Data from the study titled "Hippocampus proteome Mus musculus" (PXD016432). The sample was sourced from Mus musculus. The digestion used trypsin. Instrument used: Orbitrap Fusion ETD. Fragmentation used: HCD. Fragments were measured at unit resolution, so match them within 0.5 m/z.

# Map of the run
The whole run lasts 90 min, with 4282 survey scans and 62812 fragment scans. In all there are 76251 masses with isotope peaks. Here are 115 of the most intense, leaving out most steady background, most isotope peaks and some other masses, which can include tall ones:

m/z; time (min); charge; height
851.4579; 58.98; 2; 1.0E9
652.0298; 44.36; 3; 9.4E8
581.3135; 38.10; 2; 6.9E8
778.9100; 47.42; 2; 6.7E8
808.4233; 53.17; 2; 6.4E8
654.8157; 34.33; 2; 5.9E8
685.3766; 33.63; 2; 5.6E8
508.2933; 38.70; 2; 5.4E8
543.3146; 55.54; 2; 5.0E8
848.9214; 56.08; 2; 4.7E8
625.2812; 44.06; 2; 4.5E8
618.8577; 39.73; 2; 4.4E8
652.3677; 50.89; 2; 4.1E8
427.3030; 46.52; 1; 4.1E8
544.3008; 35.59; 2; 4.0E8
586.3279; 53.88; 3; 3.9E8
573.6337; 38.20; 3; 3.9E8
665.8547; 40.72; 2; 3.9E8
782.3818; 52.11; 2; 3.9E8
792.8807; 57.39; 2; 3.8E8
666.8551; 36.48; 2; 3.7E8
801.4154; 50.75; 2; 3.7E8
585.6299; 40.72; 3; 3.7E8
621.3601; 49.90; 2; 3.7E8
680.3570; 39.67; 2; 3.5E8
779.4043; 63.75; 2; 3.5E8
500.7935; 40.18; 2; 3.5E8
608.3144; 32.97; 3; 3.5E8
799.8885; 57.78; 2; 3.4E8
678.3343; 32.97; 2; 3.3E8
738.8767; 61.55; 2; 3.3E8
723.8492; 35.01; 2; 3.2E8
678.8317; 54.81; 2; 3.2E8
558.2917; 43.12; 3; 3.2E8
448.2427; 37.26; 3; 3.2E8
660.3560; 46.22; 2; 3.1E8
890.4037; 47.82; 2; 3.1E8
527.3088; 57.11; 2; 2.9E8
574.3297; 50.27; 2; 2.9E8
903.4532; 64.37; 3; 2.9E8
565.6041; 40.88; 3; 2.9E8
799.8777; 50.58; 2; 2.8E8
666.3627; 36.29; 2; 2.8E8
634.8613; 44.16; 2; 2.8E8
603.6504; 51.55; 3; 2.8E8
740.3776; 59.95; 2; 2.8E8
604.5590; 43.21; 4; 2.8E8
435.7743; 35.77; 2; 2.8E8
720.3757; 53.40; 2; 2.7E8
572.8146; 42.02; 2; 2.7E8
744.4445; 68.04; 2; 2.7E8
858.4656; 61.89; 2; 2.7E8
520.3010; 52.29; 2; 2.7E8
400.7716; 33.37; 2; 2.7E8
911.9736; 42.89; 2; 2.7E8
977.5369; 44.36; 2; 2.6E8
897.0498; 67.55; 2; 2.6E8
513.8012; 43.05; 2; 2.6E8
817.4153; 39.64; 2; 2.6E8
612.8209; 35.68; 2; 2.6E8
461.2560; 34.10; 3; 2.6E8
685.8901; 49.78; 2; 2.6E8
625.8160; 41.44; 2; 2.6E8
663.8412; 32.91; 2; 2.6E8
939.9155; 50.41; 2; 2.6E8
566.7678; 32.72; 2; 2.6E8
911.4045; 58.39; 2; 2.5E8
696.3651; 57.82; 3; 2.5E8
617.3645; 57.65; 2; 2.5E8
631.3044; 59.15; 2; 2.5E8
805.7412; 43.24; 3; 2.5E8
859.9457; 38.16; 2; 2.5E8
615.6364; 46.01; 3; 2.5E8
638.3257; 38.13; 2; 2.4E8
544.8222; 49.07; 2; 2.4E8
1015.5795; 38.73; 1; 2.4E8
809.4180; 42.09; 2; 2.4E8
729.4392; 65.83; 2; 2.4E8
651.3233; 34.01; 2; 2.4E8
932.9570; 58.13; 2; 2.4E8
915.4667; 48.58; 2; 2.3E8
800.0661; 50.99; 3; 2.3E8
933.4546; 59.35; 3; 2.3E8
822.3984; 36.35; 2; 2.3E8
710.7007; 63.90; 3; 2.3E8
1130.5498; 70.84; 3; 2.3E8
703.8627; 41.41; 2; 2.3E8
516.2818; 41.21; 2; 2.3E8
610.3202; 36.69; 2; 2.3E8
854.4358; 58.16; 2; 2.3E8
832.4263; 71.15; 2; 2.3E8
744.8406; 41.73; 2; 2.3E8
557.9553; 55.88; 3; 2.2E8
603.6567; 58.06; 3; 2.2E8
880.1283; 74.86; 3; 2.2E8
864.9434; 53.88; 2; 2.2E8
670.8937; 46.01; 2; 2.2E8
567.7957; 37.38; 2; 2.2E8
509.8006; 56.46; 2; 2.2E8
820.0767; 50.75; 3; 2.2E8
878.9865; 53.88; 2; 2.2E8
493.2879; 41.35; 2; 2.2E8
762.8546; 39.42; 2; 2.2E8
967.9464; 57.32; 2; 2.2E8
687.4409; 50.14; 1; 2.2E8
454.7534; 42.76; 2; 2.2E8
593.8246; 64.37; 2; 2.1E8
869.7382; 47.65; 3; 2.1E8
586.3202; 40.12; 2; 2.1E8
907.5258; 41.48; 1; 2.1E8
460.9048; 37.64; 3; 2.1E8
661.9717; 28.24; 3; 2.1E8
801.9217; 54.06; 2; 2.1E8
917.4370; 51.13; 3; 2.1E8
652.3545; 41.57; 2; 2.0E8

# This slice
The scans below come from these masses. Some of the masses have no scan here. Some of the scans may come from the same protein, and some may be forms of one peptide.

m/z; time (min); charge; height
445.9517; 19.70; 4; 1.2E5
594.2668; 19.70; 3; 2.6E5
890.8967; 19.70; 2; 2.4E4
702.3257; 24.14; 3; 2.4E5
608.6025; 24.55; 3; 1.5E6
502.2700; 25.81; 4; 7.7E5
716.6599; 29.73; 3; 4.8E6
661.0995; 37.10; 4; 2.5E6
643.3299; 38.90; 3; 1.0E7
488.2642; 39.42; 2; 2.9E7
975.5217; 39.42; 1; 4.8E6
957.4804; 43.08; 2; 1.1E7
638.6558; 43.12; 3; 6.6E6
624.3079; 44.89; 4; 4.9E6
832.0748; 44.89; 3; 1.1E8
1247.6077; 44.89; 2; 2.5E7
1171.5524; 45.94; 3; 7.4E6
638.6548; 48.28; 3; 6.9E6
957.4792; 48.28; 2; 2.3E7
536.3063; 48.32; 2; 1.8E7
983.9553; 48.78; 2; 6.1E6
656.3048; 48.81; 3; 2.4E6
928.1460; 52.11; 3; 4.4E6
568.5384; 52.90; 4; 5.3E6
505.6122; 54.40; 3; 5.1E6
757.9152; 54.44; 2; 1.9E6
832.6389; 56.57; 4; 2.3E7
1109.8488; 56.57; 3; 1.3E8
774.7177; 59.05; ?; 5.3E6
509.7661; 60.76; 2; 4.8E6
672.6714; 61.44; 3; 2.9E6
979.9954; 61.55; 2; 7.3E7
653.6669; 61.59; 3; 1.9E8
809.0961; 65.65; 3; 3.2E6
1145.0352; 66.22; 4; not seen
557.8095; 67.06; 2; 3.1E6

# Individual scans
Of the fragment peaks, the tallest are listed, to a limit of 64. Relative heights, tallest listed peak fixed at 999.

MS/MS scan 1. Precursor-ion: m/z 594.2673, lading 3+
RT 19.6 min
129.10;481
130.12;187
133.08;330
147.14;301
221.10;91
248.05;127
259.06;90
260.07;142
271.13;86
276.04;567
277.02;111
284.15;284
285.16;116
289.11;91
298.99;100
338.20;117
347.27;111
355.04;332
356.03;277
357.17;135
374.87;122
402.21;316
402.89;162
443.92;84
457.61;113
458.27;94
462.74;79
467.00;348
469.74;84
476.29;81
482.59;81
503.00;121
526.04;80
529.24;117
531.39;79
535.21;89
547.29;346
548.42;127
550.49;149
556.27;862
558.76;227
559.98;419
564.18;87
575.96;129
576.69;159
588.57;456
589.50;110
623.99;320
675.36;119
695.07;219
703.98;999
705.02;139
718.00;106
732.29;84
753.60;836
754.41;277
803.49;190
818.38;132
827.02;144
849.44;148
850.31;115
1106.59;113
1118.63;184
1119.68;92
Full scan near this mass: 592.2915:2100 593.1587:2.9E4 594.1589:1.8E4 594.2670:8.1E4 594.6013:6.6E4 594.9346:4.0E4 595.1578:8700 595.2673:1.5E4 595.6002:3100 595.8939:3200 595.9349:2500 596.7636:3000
Marked peaks: y1 +K (147.14) | y3 +AE (347.27) | y4 +E (476.29) | y5 +A (547.29) | y6 +K (675.36) | y6++ (338.20) | y8 +GA (803.49) | y8++ (402.21) | y9++ +E (467.00) | y10++ +E (531.39) | y11 +G (1118.63) | y11++ (559.98) | y12++ +K (623.99) | y13++ +C(cam) (703.98) | y13+++ (469.74) | y15+++ +C(cam)V (556.27) | b2 +DC(cam) (276.04) | b4 +VC(cam) (535.21) | b7 +KGE (849.44) | b13++ (718.00) | y1-H2O (129.10) | y5-H2O (529.24) | a2 (248.05) | y14++ or b14++ (753.60) | prec-H2O+++ (588.57) | y5 13C (548.42) | y11 13C (1119.68)
Suggested sequence: DC(cam)VC(cam)KGEEGAKAEAEK
ID confidence: 99%

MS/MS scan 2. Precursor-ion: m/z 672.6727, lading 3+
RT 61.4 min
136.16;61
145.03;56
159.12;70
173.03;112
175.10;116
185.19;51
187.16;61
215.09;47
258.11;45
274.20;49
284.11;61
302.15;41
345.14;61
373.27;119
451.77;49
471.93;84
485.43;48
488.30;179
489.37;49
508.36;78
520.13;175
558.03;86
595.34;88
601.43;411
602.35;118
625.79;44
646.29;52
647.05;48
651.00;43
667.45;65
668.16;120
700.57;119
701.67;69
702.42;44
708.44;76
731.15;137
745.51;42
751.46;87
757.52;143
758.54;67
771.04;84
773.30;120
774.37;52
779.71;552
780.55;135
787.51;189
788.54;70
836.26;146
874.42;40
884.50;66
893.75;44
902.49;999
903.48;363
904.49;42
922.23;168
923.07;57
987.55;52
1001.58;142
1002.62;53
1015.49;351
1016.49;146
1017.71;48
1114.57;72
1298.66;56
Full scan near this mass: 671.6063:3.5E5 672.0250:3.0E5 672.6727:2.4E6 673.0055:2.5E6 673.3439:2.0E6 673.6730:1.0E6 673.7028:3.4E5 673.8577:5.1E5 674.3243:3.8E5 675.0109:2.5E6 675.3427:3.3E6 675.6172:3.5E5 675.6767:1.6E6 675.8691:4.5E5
Marked peaks: y1 +R (175.10) | y2 +V (274.20) | y3 +V (373.27) | y3++ (187.16) | y4 +D (488.30) | y5 +L (601.43) | y6 +V (700.57) | y7 +S (787.51) | y8 +D (902.49) | y9 +V (1001.58) | b6 (702.42) | b7 +A (773.30) | b9 +EL (1015.49) | b9++ (508.36) | b13++ (708.44) | b12-H2O (1298.66) | y10++ or b10++ (558.03) | immonium Y (136.16) | y4 13C (489.37) | y5 13C (602.35) | y6 13C (701.67) | b7 13C (774.37) | y7 13C (788.54) | y8 13C (903.48) | y9 13C (1002.62) | b9 13C (1016.49)
Suggested sequence: GH(cam)YTEGAELVDSVLDVVR
ID confidence: 40%
Next best: (cam)-GHYTEGAELVDSVLDVVR [15%]; GHYTE(cam)GAELVDSVLDVVR [15%]
Positional isomers that this scan does not fully resolve.

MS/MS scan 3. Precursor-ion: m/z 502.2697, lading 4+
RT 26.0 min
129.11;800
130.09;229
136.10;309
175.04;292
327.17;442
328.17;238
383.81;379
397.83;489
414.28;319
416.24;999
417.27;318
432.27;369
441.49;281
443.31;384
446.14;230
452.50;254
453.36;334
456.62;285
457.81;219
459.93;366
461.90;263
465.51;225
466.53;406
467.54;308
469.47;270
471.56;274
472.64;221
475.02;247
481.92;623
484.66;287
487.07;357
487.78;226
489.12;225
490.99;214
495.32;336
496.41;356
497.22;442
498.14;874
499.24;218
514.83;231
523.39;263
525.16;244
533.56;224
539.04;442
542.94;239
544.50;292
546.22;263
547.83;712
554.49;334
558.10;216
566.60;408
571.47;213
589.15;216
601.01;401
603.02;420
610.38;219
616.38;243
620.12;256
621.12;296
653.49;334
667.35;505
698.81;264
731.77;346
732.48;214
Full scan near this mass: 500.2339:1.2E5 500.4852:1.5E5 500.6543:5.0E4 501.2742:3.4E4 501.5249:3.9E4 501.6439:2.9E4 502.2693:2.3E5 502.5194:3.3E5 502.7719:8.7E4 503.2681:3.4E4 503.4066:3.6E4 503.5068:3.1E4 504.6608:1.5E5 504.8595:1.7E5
Marked peaks: y1 +R (175.04) | y4 +PGS (416.24) | y5 +K (544.50) | y11++ (621.12) | b6 (653.49) | b6++ (327.17) | b7++ +L (383.81) | b8++ +P (432.27) | b9++ +V (481.92) | b10++ +N (539.04) | b11++ +Q (603.02) | b12++ +E (667.35) | b13++ +E (731.77) | a1 (129.11) | prec-H2O++++ (498.14) | y4 13C (417.27)
Suggested sequence: RRGAPDLPVNQEEKPGSR
ID confidence: 99%

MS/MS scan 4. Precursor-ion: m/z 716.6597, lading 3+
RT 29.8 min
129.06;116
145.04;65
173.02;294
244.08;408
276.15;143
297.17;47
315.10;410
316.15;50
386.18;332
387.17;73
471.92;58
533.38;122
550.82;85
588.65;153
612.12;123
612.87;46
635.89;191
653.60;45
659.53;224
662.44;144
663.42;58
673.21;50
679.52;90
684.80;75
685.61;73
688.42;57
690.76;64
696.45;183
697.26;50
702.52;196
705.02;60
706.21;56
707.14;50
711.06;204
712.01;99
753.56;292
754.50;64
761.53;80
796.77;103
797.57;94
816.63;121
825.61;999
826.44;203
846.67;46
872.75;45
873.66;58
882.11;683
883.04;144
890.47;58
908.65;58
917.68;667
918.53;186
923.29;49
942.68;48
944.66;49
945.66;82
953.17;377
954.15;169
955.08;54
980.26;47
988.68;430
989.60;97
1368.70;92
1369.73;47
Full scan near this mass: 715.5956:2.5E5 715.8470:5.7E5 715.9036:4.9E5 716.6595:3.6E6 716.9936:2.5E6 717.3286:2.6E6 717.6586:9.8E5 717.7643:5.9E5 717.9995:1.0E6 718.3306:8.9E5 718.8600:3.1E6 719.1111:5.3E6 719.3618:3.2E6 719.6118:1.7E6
Marked peaks: y2 +TR (276.15) | y4 +KE (533.38) | y5 +E (662.44) | y6 +V (761.53) | y7 +E (890.47) | y12 (1368.70) | y12++ (684.80) | y13++ +H (753.56) | y14++ +S (796.77) | y15++ +G (825.61) | y15+++ (550.82) | y16++ +L (882.11) | y16+++ (588.65) | y17++ +A (917.68) | y17+++ (612.12) | y18++ +A (953.17) | y18+++ (635.89) | y19++ +A (988.68) | y19+++ (659.53) | b1 +(carb)-E (173.02) | b2 +A (244.08) | b3 +A (315.10) | b4 +A (386.18) | b3-H2O (297.17) | a1 (145.04) | y5 13C (663.42) | y12 13C (1369.73)
Suggested sequence: (carb)-EAAALGSHGSC(cam)SSEVEKETR
ID confidence: 90%

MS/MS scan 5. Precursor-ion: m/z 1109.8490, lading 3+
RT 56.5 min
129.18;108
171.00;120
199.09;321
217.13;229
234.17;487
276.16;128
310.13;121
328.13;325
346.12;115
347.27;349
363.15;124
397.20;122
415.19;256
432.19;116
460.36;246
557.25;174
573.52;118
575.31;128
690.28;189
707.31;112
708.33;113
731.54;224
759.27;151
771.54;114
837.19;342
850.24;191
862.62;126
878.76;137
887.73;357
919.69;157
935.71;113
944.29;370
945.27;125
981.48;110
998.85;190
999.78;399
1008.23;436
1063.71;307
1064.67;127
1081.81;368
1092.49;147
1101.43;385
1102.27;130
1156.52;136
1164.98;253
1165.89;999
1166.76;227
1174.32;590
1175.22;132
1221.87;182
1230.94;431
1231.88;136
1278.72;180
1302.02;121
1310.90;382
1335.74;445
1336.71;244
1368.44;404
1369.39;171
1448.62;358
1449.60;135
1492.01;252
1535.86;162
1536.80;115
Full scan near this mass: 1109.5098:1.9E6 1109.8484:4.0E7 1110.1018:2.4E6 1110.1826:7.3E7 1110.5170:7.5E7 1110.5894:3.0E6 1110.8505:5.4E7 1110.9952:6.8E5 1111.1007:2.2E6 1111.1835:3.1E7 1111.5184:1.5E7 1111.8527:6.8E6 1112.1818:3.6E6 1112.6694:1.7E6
Marked peaks: y2 +SK (234.17) | y3 +I (347.27) | y4 +L (460.36) | y5 +L (573.52) | y7 +GT (731.54) | y8 +M (862.62) | y9 +G (919.69) | y11 +GS (1063.71) | y14 +GGT (1278.72) | y15 +G (1335.74) | y17 +SL (1535.86) | y18++ +H (837.19) | y19++ +T (887.73) | y20++ +L (944.29) | y21++ +Q (1008.23) | y22++ +F (1081.81) | y24++ +QG (1174.32) | y25++ +L (1230.94) | y26++ +C(cam) (1310.90) | y27++ +D (1368.44) | y28++ +C(cam) (1448.62) | y29++ +S (1492.01) | b2 +ES (217.13) | b3 +E (346.12) | b6 +SC(cam)D (708.33) | b8 +C(cam)L (981.48) | y1-H2O (129.18) | b2-H2O (199.09) | b3-H2O (328.13) | b4-H2O (415.19) | b5-H2O (575.31) | b6-H2O (690.28) | b7-H2O (850.24) | b9-NH3 (1092.49) | y25-H2O++ or y13 (1221.87) | y11 13C (1064.67) | y15 13C (1336.71) | y17 13C (1536.80)
Suggested sequence: ESESC(cam)DC(cam)LQGFQLTHSLGGGTGSGMGTLLISK
ID confidence: 99%

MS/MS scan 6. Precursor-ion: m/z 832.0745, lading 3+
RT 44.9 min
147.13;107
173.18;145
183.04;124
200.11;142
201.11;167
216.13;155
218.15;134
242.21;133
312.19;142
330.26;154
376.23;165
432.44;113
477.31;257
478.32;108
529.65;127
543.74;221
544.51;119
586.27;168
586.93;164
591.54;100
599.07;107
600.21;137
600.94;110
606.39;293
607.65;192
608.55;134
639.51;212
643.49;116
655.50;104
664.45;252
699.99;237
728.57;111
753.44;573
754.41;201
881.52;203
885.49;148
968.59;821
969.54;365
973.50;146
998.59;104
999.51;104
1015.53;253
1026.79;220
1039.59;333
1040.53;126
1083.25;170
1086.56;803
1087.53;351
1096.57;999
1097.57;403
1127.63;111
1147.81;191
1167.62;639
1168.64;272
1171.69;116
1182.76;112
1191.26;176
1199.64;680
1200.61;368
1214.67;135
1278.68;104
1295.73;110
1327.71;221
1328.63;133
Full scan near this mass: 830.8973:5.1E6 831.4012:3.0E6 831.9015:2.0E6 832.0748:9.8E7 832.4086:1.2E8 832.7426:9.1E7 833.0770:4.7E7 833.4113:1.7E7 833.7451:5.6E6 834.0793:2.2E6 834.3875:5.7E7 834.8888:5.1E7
Marked peaks: y1 +K (147.13) | y2 +A (218.15) | y4 +SA (376.23) | y5 +T (477.31) | y6 +E (606.39) | y7 +F (753.44) | y8 +Q (881.52) | y9 +S (968.59) | y10 +A (1039.59) | y11 +G (1096.57) | y12 +A (1167.62) | y13 +Q (1295.73) | y20++ (1026.79) | y21++ +L (1083.25) | y22++ +E (1147.81) | y23++ +S (1191.26) | b2 +LS (201.11) | b3 +E (330.26) | b9 (1015.53) | b10 +A (1086.56) | b10++ (543.74) | b11 +L (1199.64) | b12 +Q (1327.71) | b12++ (664.45) | b13++ +A (699.99) | b14++ +G (728.57) | y13-NH3 (1278.68) | y13-H2O++ (639.51) | b3-H2O (312.19) | a2 (173.18) | a11 (1171.69) | b12-H2O++ or b6-H2O (655.50) | y5 13C (478.32) | y7 13C (754.41) | y9 13C (969.54) | y10 13C (1040.53) | b10 13C (1087.53) | y11 13C (1097.57) | y12 13C (1168.64) | b11 13C (1200.61) | b12 13C (1328.63)
Suggested sequence: LSELDDRADALQAGASQFETSAAK
ID confidence: 99%

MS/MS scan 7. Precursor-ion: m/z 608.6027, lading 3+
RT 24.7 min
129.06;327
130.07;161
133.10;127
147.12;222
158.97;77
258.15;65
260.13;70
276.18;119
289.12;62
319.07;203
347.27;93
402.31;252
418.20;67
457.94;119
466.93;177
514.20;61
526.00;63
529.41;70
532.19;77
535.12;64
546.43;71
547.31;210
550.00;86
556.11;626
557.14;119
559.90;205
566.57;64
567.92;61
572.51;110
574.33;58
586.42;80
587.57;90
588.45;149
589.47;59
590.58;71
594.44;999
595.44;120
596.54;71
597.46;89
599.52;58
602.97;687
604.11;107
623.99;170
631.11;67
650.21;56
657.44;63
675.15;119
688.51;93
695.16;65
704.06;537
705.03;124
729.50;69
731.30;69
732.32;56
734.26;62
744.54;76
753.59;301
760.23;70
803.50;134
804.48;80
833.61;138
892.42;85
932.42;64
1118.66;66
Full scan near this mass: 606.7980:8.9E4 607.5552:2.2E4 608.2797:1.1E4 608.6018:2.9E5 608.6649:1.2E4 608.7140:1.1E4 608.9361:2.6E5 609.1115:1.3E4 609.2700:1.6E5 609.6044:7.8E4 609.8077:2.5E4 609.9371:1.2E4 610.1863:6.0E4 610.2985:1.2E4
Compared with scan 1, the neutral mass is about 43.01 Da heavier. The peaks in common include scan 1's y8, y8++, y9++, y11, y11++, y12++, y13++ and y15+++. Shifted by that mass: scan 1's b2 to 319.07, b7 to 892.42.
Marked peaks: y1 +K (147.12) | y2 +E (276.18) | y3 +A (347.27) | y5 +AE (547.31) | y8 +GAK (803.50) | y8++ (402.31) | y9 +E (932.42) | y9++ (466.93) | y11 +GE (1118.66) | y11++ (559.90) | y12++ +K (623.99) | y13++ +C(cam) (704.06) | y14++ +V (753.59) | y15++ +C(cam) (833.61) | y15+++ (556.11) | b1 +(carb)-D (158.97) | b2 +C(cam) (319.07) | b3 +V (418.20) | b7 (892.42) | b12++ (675.15) | y1-H2O (129.06) | y2-H2O (258.15) | y6-H2O (657.44) | y9-H2O++ (457.94) | prec-H2O+++ (602.97) | y8 13C (804.48)
Suggested sequence: (carb)-DC(cam)VC(cam)KGEEGAKAEAEK
ID confidence: 85%

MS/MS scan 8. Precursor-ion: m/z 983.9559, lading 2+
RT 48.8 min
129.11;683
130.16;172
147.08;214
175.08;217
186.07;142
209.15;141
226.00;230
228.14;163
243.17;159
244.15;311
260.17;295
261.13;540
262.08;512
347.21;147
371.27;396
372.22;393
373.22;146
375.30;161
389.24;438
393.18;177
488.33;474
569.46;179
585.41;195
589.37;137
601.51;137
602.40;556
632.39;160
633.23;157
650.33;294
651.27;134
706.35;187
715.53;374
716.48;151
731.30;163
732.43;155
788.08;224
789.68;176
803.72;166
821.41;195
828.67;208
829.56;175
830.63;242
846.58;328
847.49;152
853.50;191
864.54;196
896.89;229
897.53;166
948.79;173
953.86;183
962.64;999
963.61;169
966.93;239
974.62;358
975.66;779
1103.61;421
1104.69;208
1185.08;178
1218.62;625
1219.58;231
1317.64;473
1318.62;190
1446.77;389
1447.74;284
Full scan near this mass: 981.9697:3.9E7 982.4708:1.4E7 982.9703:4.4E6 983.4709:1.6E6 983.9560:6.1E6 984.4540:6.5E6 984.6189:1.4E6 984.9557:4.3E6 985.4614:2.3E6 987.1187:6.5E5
Marked peaks: y2 +NK (261.13) | y3 +Q (389.24) | y4 +V (488.33) | y5 +N (602.40) | y6 +L (715.53) | y7 +M (846.58) | y8 +Q (974.62) | y9 +E (1103.61) | y10 +D (1218.62) | y11 +V (1317.64) | y12 +E (1446.77) | y13++ +K (788.08) | y14++ +M (853.50) | y15++ +S (896.89) | b1 +(carb)-M (175.08) | b3 +SM (393.18) | b5 +KE (650.33) | b7 +VD (864.54) | y1-H2O (129.11) | y2-H2O (243.17) | y3-H2O (371.27) | y5-NH3 (585.41) | b2-H2O (244.15) | b5-H2O (632.39) | b6-H2O (731.30) | a1 or y1 (147.08) | b5 13C (651.27) | y6 13C (716.48) | y7 13C (847.49) | y9 13C (1104.69) | y10 13C (1219.58) | y11 13C (1318.62) | y12 13C (1447.74)
Suggested sequence: (carb)-MSMKEVDEQMLNVQNK
ID confidence: 85%

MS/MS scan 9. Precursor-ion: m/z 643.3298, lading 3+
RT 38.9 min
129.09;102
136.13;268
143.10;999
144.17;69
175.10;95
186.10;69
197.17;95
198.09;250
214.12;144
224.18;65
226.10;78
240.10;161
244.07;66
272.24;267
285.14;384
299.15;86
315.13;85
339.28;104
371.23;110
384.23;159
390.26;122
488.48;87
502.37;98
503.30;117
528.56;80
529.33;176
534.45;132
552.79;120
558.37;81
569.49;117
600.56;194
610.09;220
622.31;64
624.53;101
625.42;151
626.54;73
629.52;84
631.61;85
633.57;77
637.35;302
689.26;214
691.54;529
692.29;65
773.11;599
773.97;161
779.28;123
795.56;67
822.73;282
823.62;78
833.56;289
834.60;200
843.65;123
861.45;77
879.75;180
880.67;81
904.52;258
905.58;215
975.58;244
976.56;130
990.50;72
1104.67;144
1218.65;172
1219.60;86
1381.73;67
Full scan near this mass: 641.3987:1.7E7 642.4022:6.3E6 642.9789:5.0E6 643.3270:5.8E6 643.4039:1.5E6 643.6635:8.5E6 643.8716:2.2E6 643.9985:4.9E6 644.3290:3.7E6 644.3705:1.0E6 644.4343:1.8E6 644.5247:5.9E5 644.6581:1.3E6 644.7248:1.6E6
Marked peaks: y1 +R (175.10) | y2 +P (272.24) | y3 +V (371.23) | y3++ (186.10) | y4 +Y (534.45) | y7 +GNK (833.56) | y8 +A (904.52) | y9 +A (975.58) | y9++ (488.48) | y10 +E (1104.67) | y10++ (552.79) | y11 +N (1218.65) | y11++ (610.09) | y12 +Y (1381.73) | y12++ (691.54) | y13++ +Y (773.11) | y14++ +V (822.73) | y15++ +N (879.75) | b2 +(cam)-IN (285.14) | b3 +V (384.23) | b13++ (779.28) | b4-H2O (529.33) | b5-H2O (692.29) | a1 (143.10) | prec-H2O+++ (637.35) | immonium Y (136.13) | y7 13C (834.60) | y9 13C (976.56) | y11 13C (1219.60)
Suggested sequence: (cam)-INVYYNEAAGNKYVPR
ID confidence: 85%

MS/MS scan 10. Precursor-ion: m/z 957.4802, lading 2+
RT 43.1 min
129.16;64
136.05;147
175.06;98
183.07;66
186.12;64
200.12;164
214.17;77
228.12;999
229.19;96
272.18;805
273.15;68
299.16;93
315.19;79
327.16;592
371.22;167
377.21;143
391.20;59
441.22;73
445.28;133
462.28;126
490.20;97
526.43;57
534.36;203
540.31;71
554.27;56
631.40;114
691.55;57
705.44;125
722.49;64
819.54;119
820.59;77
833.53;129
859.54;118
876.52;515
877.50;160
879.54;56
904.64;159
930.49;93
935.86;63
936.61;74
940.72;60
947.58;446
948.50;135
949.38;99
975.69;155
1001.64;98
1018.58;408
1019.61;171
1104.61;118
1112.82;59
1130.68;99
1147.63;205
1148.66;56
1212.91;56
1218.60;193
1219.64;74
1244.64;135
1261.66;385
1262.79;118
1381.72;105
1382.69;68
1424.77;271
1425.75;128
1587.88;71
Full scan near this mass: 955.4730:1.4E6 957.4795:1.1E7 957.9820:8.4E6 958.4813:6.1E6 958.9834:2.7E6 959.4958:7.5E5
Against scan 9, the neutral mass is about 14.02 Da lighter. Shared peaks include that scan's y1, y2, y3 and y4. Moved by the same mass: that scan's y7 to 819.54 (y6 here).
Marked peaks: y1 +R (175.06) | y2 +P (272.18) | y3 +V (371.22) | y4 +Y (534.36) | y5 +K(carb) (705.44) | y6 +N (819.54) | y7 +G (876.52) | y8 +A (947.58) | y9 +A (1018.58) | y10 +E (1147.63) | y11 +N (1261.66) | y11++ (631.40) | y12 +Y (1424.77) | y13 +Y (1587.88) | b2 +IN (228.12) | b3 +V (327.16) | b4 +Y (490.20) | y7-NH3 (859.54) | y8-NH3 (930.49) | y9-NH3 (1001.64) | y10-NH3 (1130.68) | y11-NH3 (1244.64) | b7-NH3 (879.54) | a2 (200.12) | a3 (299.16) | a4 (462.28) | immonium Y (136.05) | y6 13C (820.59) | y7 13C (877.50) | y9 13C (1019.61) | y10 13C (1148.66) | y11 13C (1262.79) | y12 13C (1425.75)
Suggested sequence: INVYYNEAAGNK(carb)YVPR
ID confidence: 90%

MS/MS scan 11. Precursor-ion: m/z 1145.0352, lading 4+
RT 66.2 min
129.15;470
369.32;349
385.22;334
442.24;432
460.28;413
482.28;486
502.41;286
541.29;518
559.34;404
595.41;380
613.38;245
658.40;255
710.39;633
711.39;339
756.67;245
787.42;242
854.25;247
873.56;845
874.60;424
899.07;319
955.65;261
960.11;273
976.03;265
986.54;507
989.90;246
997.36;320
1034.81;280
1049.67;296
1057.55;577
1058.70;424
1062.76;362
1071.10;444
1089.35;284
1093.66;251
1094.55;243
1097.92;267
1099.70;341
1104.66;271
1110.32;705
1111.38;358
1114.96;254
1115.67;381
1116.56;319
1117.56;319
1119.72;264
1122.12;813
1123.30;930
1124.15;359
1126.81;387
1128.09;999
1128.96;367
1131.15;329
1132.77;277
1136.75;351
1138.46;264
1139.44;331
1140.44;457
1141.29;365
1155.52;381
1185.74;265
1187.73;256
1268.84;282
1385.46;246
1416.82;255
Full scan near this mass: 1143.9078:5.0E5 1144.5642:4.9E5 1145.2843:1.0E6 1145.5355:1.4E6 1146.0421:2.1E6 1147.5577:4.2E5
Marked peaks: y3 +C(cam)FR (482.28) | y4 +I (595.41) | y5 +D (710.39) | y6 +Y (873.56) | y7 +L (986.54) | y8 +A (1057.55) | y17++ (1062.76) | b4 (460.28) | b5 +V (559.34) | b6 +V (658.40) | b7 +E (787.42) | b4-H2O (442.24) | b5-H2O (541.29) | a1 (129.15) | y5 13C (711.39) | y6 13C (874.60) | y8 13C (1058.70)
Suggested sequence: (cam)-VSDTVVEPYNATLSVHQLVENTDETYSIDNEALYDIC(cam)FR
ID confidence: 35%

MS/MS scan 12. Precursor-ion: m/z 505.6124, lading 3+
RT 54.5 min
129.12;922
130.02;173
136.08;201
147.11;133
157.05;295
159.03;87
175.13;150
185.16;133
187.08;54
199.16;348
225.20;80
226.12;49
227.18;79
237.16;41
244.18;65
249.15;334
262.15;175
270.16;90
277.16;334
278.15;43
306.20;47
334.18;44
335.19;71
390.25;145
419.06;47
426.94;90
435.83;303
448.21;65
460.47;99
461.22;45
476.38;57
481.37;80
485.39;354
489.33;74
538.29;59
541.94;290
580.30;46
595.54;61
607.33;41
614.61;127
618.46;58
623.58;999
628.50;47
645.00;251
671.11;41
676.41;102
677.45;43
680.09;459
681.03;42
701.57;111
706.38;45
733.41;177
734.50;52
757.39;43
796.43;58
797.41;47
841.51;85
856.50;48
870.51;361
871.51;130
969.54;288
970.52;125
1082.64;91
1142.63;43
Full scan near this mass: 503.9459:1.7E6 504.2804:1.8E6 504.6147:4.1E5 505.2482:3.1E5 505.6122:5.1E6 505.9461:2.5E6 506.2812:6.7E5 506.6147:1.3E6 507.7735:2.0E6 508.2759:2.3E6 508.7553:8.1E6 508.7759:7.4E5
Marked peaks: y1 +K (147.11) | y2 +D (262.15) | y3 +K (390.25) | y4 +V (489.33) | y6 +DE (733.41) | y7 +H (870.51) | y7++ (435.83) | y8 +V (969.54) | y8++ (485.39) | y9 +I (1082.64) | y9++ (541.94) | y10++ +Y (623.58) | y11++ +I (680.09) | b1 +(carb)-I (157.05) | b2 +I (270.16) | y2-H2O (244.18) | y7-H2O++ (426.94) | y8-H2O++ (476.38) | a1 or y1-H2O (129.12) | immonium Y (136.08) | y6 13C (734.50) | y7 13C (871.51) | y8 13C (970.52)
Suggested sequence: (carb)-IIYIVHDEVKDK
ID confidence: 85%

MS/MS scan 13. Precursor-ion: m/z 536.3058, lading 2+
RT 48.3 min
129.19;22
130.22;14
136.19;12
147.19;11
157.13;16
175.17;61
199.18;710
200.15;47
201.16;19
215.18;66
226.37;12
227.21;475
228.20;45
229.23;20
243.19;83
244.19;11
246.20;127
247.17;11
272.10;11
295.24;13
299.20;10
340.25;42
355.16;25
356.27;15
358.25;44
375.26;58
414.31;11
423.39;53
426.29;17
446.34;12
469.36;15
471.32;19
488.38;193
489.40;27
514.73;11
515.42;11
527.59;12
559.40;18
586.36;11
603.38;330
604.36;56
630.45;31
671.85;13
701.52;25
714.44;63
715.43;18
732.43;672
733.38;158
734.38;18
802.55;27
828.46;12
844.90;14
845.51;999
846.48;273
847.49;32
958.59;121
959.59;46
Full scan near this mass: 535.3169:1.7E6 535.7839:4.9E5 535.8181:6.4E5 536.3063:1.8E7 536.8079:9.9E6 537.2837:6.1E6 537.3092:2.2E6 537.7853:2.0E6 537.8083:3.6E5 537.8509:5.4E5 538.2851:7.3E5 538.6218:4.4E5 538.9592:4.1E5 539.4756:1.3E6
Marked peaks: y1 +R (175.17) | y2 +A (246.20) | y3 +E (375.26) | y4 +L (488.38) | y5 +D (603.38) | y6 +E (732.43) | y7 +I (845.51) | y7++ (423.39) | y8 +L (958.59) | b2 +LL (227.21) | b3 +I (340.25) | y3-NH3 (358.25) | y6-H2O (714.44) | a2 (199.18) | y4 13C (489.40) | y5 13C (604.36) | y6 13C (733.38) | y7 13C (846.48) | y8 13C (959.59)
Suggested sequence: LLIEDLEAR
ID confidence: 99%

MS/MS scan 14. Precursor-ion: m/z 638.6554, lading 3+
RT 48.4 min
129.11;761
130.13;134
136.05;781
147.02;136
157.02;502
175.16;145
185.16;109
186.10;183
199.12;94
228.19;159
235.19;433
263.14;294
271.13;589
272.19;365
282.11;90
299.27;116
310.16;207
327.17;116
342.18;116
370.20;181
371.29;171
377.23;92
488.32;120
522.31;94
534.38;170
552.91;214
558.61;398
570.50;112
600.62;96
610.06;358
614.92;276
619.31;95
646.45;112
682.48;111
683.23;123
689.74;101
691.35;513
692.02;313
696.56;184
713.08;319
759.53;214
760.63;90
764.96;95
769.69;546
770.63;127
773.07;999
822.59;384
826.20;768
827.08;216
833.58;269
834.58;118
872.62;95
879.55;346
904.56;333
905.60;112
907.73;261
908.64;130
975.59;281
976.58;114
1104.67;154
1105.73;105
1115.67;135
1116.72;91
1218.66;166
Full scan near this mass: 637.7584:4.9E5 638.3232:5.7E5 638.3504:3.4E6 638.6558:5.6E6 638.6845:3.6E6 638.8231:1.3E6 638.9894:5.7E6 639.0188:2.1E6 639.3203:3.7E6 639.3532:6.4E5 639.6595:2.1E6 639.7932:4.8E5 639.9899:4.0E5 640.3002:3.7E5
The same neutral mass as scan 10, in a different charge state, but 5 min later. A modification may sit on another residue here, which would move the fragments between the two sites. Shared peaks include that scan's y1, y2, y3 and y4.
Marked peaks: y1 +R (175.16) | y2 +P (272.19) | y3 +V (371.29) | y4 +Y (534.38) | y7 +GNK (833.58) | y8 +A (904.56) | y9 +A (975.59) | y9++ (488.32) | y10 +E (1104.67) | y10++ (552.91) | y11 +N (1218.66) | y11++ (610.06) | y13++ +YY (773.07) | y14++ +V (822.59) | y15++ +N (879.55) | b2 +(carb)-IN (271.13) | b3 +V (370.20) | a1 (129.11) | a3 (342.18) | b1 or y1-H2O (157.02) | immonium Y (136.05) | y7 13C (834.58) | y8 13C (905.60) | y9 13C (976.58) | y10 13C (1105.73)
Suggested sequence: (carb)-INVYYNEAAGNKYVPR
ID confidence: 90%

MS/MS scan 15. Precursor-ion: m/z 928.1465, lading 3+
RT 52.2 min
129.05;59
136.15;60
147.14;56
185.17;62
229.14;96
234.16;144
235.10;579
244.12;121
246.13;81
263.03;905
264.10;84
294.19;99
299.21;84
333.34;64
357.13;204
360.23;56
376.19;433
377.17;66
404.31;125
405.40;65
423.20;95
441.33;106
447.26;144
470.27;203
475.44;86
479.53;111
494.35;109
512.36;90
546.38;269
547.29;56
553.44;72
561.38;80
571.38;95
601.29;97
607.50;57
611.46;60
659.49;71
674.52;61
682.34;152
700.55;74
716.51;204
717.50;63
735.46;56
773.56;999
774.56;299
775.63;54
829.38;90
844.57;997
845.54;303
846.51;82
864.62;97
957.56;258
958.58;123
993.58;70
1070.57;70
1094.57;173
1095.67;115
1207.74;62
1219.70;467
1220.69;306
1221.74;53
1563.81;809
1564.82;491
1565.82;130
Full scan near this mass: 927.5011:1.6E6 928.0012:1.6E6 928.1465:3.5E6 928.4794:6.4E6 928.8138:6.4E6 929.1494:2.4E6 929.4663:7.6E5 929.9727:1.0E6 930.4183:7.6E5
Marked peaks: -
Suggested sequence: no reliable match

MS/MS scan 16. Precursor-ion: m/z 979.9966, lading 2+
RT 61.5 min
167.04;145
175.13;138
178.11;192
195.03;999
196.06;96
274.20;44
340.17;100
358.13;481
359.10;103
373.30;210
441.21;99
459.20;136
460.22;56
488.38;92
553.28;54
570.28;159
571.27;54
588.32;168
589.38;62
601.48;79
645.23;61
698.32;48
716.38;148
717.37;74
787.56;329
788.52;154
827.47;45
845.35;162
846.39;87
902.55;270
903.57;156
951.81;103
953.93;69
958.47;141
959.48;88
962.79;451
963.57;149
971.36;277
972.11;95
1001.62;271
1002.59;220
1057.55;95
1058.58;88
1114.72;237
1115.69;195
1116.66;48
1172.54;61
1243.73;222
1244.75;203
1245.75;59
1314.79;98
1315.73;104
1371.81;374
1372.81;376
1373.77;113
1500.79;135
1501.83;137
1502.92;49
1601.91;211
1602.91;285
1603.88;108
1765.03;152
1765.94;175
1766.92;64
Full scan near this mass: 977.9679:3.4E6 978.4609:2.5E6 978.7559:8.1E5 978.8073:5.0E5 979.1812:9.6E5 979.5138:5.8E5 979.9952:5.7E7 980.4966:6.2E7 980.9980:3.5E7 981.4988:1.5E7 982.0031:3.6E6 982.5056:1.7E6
Marked peaks: y1 +R (175.13) | y2 +V (274.20) | y3 +V (373.30) | y4 +D (488.38) | y5 +L (601.48) | y7 +SV (787.56) | y8 +D (902.55) | y9 +V (1001.62) | y10 +L (1114.72) | y11 +E (1243.73) | y12 +A (1314.79) | y13 +G (1371.81) | y14 +E (1500.79) | y15 +T (1601.91) | y16 +Y (1765.03) | y17++ +H (951.81) | b2 +GH (195.03) | b3 +Y (358.13) | b4 +T (459.20) | b5 +E (588.32) | b6 +G (645.23) | b7 +A (716.38) | b8 +E (845.35) | b9 +L (958.47) | b10 +V (1057.55) | b11 +D (1172.54) | b3-H2O (340.17) | b4-H2O (441.21) | b5-H2O (570.28) | b7-H2O (698.32) | b8-H2O (827.47) | a2 (167.04) | prec-H2O++ (971.36) | b3 13C (359.10) | b4 13C (460.22) | b5 13C (589.38) | b7 13C (717.37) | y7 13C (788.52) | b8 13C (846.39) | y8 13C (903.57) | b9 13C (959.48) | y9 13C (1002.59) | y10 13C (1115.69) | y11 13C (1244.75) | y13 13C (1372.81) | y14 13C (1501.83) | y16 13C (1765.94)
Suggested sequence: GHYTEGAELVDSVLDVVR
ID confidence: 99%

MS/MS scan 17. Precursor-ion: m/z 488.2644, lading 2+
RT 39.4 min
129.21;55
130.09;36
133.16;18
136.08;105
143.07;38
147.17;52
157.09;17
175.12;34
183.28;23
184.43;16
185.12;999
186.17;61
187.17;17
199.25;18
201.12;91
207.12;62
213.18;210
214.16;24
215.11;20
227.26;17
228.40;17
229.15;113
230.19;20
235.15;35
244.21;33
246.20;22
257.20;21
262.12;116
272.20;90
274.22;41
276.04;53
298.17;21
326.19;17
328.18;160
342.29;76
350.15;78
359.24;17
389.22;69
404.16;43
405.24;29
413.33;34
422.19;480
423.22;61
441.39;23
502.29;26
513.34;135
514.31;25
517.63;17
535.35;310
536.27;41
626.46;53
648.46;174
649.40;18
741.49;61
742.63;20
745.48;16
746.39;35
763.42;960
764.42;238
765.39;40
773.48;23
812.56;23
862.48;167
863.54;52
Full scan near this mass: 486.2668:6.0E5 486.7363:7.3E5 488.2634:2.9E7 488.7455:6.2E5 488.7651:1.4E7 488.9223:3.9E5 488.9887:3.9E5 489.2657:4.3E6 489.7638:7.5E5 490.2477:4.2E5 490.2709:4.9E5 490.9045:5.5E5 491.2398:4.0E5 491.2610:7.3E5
Marked peaks: y1 +K (147.17) | y2 +D (262.12) | y3 +C(cam) (422.19) | y4 +I (535.35) | y5 +I (648.46) | y6 +D (763.42) | y7 +V (862.48) | b2 +LV (213.18) | b3 +D (328.18) | b4 +I (441.39) | y1-H2O (129.21) | y2-H2O (244.21) | y3-H2O (404.16) | y6-NH3 (746.39) | a2 (185.12) | a4 (413.33) | y4 13C (536.27) | y5 13C (649.40) | y6 13C (764.42) | y7 13C (863.54)
Suggested sequence: LVDIIC(cam)DK
ID confidence: 99%

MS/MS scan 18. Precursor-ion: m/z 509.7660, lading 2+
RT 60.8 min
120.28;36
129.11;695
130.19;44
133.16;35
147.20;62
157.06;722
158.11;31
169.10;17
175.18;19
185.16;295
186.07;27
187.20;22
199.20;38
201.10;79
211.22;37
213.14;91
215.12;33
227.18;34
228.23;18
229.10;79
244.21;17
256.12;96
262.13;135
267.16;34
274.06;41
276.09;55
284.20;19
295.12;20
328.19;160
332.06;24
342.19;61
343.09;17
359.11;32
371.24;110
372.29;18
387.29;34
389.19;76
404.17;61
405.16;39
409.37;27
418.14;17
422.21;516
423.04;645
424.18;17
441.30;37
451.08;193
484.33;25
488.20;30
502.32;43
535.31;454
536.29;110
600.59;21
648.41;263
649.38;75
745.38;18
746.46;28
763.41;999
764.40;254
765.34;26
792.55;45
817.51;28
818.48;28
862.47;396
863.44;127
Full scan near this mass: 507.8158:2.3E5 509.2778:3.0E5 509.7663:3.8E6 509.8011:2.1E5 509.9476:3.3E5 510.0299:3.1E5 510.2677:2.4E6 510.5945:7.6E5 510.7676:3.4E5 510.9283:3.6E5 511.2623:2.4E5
Compared with scan 17, the neutral mass is about 43.00 Da heavier. The peaks in common include that scan's y1, y2, y3, y4, y5, y6 and y7. Moved by the same mass: scan 17's b2 to 256.12, b3 to 371.24, b4 to 484.33.
Marked peaks: y1 +K (147.20) | y2 +D (262.13) | y3 +C(cam) (422.21) | y4 +I (535.31) | y5 +I (648.41) | y6 +D (763.41) | y7 +V (862.47) | b1 +(carb)-L (157.06) | b2 +V (256.12) | b3 +D (371.24) | b4 +I (484.33) | y3-H2O (404.17) | y6-H2O (745.38) | y6-NH3 (746.46) | a1 (129.11) | b3 13C (372.29) | y4 13C (536.29) | y5 13C (649.38) | y6 13C (764.40) | y7 13C (863.44)
Suggested sequence: (carb)-LVDIIC(cam)DK
ID confidence: 85%

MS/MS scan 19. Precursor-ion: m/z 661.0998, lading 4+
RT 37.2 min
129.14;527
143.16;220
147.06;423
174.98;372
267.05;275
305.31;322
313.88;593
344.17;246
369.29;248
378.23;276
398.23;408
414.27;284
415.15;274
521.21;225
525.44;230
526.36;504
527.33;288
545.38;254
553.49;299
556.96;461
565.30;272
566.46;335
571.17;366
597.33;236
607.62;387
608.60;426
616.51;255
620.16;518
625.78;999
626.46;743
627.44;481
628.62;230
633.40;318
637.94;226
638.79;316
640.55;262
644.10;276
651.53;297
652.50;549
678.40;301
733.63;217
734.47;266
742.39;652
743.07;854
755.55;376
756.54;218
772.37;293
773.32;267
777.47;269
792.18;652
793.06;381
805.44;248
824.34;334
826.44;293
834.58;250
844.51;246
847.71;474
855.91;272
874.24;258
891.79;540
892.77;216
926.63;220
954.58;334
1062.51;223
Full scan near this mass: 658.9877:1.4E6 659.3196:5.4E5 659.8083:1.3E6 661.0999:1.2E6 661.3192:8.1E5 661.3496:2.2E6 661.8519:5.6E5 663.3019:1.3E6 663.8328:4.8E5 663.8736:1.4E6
Marked peaks: y1 +K (147.06) | y9++ (545.38) | b3 +RLQ (398.23) | b4 +Q (526.36) | b6 +TQ (755.55) | b6++ (378.23) | b7 +A (826.44) | b8 +Q (954.58) | b14++ (834.58) | y3-NH3 (344.17) | a8 (926.63) | a1 or y1-H2O (129.14) | y14++ or y7-NH3 (844.51) | b6 13C (756.54)
Suggested sequence: RLQQTQAQVDE(cam)VVDIMRVNVDK
ID confidence: 40%
Next best: RLQQTQAQVD(cam)EVVDIMRVNVDK [20%]; RLQQTQAQVDEVVDIM(cam)RVNVDK [10%]
Positional isomers that this scan does not fully resolve.

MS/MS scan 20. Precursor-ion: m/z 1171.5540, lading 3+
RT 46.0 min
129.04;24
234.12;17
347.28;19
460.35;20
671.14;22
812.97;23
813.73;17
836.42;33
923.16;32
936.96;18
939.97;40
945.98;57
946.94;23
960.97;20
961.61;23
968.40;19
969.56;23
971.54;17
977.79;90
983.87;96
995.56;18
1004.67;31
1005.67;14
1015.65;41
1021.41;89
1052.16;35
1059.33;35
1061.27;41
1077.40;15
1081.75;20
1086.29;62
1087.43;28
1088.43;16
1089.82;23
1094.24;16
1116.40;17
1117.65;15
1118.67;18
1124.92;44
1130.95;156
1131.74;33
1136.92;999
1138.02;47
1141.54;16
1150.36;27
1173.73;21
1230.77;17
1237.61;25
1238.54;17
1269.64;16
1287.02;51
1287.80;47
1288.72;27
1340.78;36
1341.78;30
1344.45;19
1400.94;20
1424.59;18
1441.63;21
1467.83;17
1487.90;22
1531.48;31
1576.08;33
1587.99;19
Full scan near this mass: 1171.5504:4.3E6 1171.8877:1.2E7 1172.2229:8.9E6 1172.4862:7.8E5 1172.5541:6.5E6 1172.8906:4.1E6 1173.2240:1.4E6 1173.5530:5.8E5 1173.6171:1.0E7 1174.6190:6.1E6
Marked peaks: y4 (460.35) | b7 (836.42) | b10 +C(cam)LQ (1237.61) | b12 +GF (1441.63) | b17++ (1004.67) | b18++ +L (1061.27) | b19++ +G (1089.82) | y1-H2O (129.04) | b18-H2O++ (1052.16) | b10 13C (1238.54)
Suggested sequence: KESESC(cam)DC(cam)LQGFQLTHSLGGGTGSGM(cam)GTLLISK
ID confidence: 30%

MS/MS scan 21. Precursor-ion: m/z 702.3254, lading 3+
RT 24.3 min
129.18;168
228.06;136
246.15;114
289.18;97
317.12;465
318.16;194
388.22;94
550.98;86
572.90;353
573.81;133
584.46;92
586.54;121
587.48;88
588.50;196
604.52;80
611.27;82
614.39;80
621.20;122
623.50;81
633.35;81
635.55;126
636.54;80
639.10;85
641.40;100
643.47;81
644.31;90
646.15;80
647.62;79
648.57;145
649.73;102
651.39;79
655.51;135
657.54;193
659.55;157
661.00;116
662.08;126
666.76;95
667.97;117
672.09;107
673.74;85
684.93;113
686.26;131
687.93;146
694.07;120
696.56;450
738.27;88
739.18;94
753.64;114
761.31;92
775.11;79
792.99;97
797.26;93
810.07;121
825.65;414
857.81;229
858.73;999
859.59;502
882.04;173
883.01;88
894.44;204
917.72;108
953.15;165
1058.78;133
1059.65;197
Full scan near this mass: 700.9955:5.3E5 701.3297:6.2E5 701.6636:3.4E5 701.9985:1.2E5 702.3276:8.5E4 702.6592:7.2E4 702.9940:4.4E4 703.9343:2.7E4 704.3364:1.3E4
Compared with scan 4, this peptide measures about 43.00 Da lighter. Shared peaks include that scan's y12++, y13++, y15++, y16++, y16+++, y17++, y18++ and y19+++.
Marked peaks: y6 (761.31) | y12++ (684.93) | y13++ +H (753.64) | y15++ +GS (825.65) | y16++ +L (882.04) | y16+++ (588.50) | y17++ +A (917.72) | y18++ +A (953.15) | y19+++ +A (659.55) | y3-NH3 (388.22) | y5-H2O or b19+++ (644.31) | prec-H2O+++ (696.56)
Suggested sequence: EAAALGSHGSC(cam)SSEVEKETR
ID confidence: 90%

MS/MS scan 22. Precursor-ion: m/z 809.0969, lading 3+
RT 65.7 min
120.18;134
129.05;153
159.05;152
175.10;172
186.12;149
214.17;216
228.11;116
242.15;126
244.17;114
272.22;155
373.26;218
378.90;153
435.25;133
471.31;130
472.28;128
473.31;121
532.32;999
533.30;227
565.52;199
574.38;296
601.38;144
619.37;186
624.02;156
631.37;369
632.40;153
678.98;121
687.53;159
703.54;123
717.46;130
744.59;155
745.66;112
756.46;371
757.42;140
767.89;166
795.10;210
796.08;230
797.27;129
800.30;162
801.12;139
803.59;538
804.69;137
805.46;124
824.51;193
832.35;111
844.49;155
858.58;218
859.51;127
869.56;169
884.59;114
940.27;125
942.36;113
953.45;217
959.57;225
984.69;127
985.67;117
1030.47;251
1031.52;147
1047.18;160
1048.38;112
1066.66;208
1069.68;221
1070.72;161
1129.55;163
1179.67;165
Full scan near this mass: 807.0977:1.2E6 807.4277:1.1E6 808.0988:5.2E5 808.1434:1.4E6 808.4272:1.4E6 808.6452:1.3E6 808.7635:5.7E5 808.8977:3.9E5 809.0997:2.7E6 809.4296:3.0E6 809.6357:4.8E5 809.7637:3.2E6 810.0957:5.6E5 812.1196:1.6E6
Marked peaks: y1 +R (175.10) | y3 +PT (373.26) | y4 +V (472.28) | y5 +F (619.37) | y6 +H (756.46) | y6++ (378.90) | y7 +L (869.56) | y7++ (435.25) | y9 +SL (1069.68) | y16+++ (624.02) | b7 (844.49) | b8 +W (1030.47) | b9 +V (1129.55) | b9++ (565.52) | b11++ +QV (678.98) | y5-H2O (601.38) | b18-H2O++ (1066.66) | a1 (129.05) | immonium F (120.18) | immonium W (159.05) | y6 13C (757.42) | b8 13C (1031.52) | y9 13C (1070.72)
Suggested sequence: (carb)-LREDEGTWVQVSLLHFVPTR
ID confidence: 45%

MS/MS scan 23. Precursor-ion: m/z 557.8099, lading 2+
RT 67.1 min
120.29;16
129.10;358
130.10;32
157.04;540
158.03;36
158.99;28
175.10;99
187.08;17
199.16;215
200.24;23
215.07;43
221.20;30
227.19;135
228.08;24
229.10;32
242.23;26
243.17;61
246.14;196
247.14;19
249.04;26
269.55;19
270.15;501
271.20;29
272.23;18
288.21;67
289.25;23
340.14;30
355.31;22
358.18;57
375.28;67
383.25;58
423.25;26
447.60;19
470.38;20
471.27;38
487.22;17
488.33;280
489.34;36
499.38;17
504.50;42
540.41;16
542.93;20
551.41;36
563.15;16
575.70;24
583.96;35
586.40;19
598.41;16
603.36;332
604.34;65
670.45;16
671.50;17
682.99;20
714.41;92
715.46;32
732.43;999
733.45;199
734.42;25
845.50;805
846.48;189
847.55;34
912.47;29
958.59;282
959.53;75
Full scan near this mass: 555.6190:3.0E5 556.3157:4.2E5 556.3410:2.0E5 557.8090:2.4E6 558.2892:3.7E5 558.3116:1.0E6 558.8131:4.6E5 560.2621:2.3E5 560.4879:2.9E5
Compared with scan 13, this peptide measures about 43.01 Da heavier. Recurring here: scan 13's y2, y3, y4, y5, y6, y7, y7++ and y8. Shifted by that mass: that scan's b2 to 270.15, b3 to 383.25.
Marked peaks: y1 +R (175.10) | y2 +A (246.14) | y3 +E (375.28) | y4 +L (488.33) | y5 +D (603.36) | y6 +E (732.43) | y7 +I (845.50) | y7++ (423.25) | y8 +L (958.59) | b1 +(carb)-L (157.04) | b2 +L (270.15) | b3 +I (383.25) | y2-NH3 (229.10) | y4-H2O (470.38) | y6-H2O (714.41) | a1 (129.10) | a2 (242.23) | a3 (355.31) | y4 13C (489.34) | y5 13C (604.34) | y6 13C (733.45) | y7 13C (846.48) | y8 13C (959.53)
Suggested sequence: (carb)-LLIEDLEAR
ID confidence: 90%

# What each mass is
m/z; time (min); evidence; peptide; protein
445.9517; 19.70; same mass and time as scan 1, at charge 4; DC(cam)VC(cam)KGEEGAKAEAEK; Mt3
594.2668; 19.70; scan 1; DC(cam)VC(cam)KGEEGAKAEAEK; Mt3
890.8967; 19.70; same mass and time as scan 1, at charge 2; DC(cam)VC(cam)KGEEGAKAEAEK; Mt3
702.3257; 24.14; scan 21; EAAALGSHGSC(cam)SSEVEKETR; Atp6v1g1
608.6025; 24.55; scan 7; (carb)-DC(cam)VC(cam)KGEEGAKAEAEK; Mt3
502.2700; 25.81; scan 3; RRGAPDLPVNQEEKPGSR; Cracdl
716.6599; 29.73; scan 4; (carb)-EAAALGSHGSC(cam)SSEVEKETR; Atp6v1g1
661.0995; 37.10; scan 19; RLQQTQAQVDE(cam)VVDIMRVNVDK (only a guess); Vamp2, if the peptide is right
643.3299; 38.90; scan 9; (cam)-INVYYNEAAGNKYVPR; Tubb2a
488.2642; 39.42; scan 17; LVDIIC(cam)DK; Rab3c (or a close relative)
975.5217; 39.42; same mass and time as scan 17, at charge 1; LVDIIC(cam)DK; Rab3c (or a close relative)
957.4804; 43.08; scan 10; INVYYNEAAGNK(carb)YVPR; Tubb2a
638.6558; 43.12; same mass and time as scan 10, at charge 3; INVYYNEAAGNK(carb)YVPR; Tubb2a
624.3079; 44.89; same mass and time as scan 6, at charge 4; LSELDDRADALQAGASQFETSAAK; Vamp2 (or a close relative)
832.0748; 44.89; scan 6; LSELDDRADALQAGASQFETSAAK; Vamp2 (or a close relative)
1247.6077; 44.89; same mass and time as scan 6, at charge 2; LSELDDRADALQAGASQFETSAAK; Vamp2 (or a close relative)
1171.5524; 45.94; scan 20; KESESC(cam)DC(cam)LQGFQLTHSLGGGTGSGM(cam)GTLLISK (only a guess); Tubb2a (or a close relative), if the peptide is right
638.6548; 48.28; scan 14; (carb)-INVYYNEAAGNKYVPR; Tubb2a
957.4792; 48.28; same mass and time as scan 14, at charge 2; (carb)-INVYYNEAAGNKYVPR; Tubb2a
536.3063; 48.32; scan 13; LLIEDLEAR; Ndufa13
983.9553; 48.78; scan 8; (carb)-MSMKEVDEQMLNVQNK; Tubb2a (or a close relative)
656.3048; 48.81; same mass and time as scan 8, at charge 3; (carb)-MSMKEVDEQMLNVQNK; Tubb2a (or a close relative)
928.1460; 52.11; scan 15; unlabelled; -
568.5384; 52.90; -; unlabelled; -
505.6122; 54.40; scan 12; (carb)-IIYIVHDEVKDK; Psma3
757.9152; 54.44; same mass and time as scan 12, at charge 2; (carb)-IIYIVHDEVKDK; Psma3
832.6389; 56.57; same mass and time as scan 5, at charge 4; ESESC(cam)DC(cam)LQGFQLTHSLGGGTGSGMGTLLISK; Tubb2a (or a close relative)
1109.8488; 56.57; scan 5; ESESC(cam)DC(cam)LQGFQLTHSLGGGTGSGMGTLLISK; Tubb2a (or a close relative)
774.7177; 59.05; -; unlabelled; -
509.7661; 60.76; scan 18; (carb)-LVDIIC(cam)DK; Rab3c (or a close relative)
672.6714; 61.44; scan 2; GH(cam)YTEGAELVDSVLDVVR (only a guess); Tubb2a (or a close relative), if the peptide is right
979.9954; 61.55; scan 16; GHYTEGAELVDSVLDVVR; Tubb2a (or a close relative)
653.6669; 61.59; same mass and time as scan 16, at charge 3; GHYTEGAELVDSVLDVVR; Tubb2a (or a close relative)
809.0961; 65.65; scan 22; (carb)-LREDEGTWVQVSLLHFVPTR (only a guess); Mag, if the peptide is right
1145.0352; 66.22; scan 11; (cam)-VSDTVVEPYNATLSVHQLVENTDETYSIDNEALYDIC(cam)FR (only a guess); Tubb2a, if the peptide is right
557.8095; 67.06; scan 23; (carb)-LLIEDLEAR; Ndufa13

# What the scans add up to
- Scans 5, 8, 9, 10, 14 and 16: 4 peptides of Tubulin beta-2A chain (Tubb2a, Q7TMM9). These scans cover residues 47-62, 104-121, 123-154 and 321-336 of its 445 residues. 3 of the peptides could also come from a close relative. Scans 2, 11 and 20 may belong here too.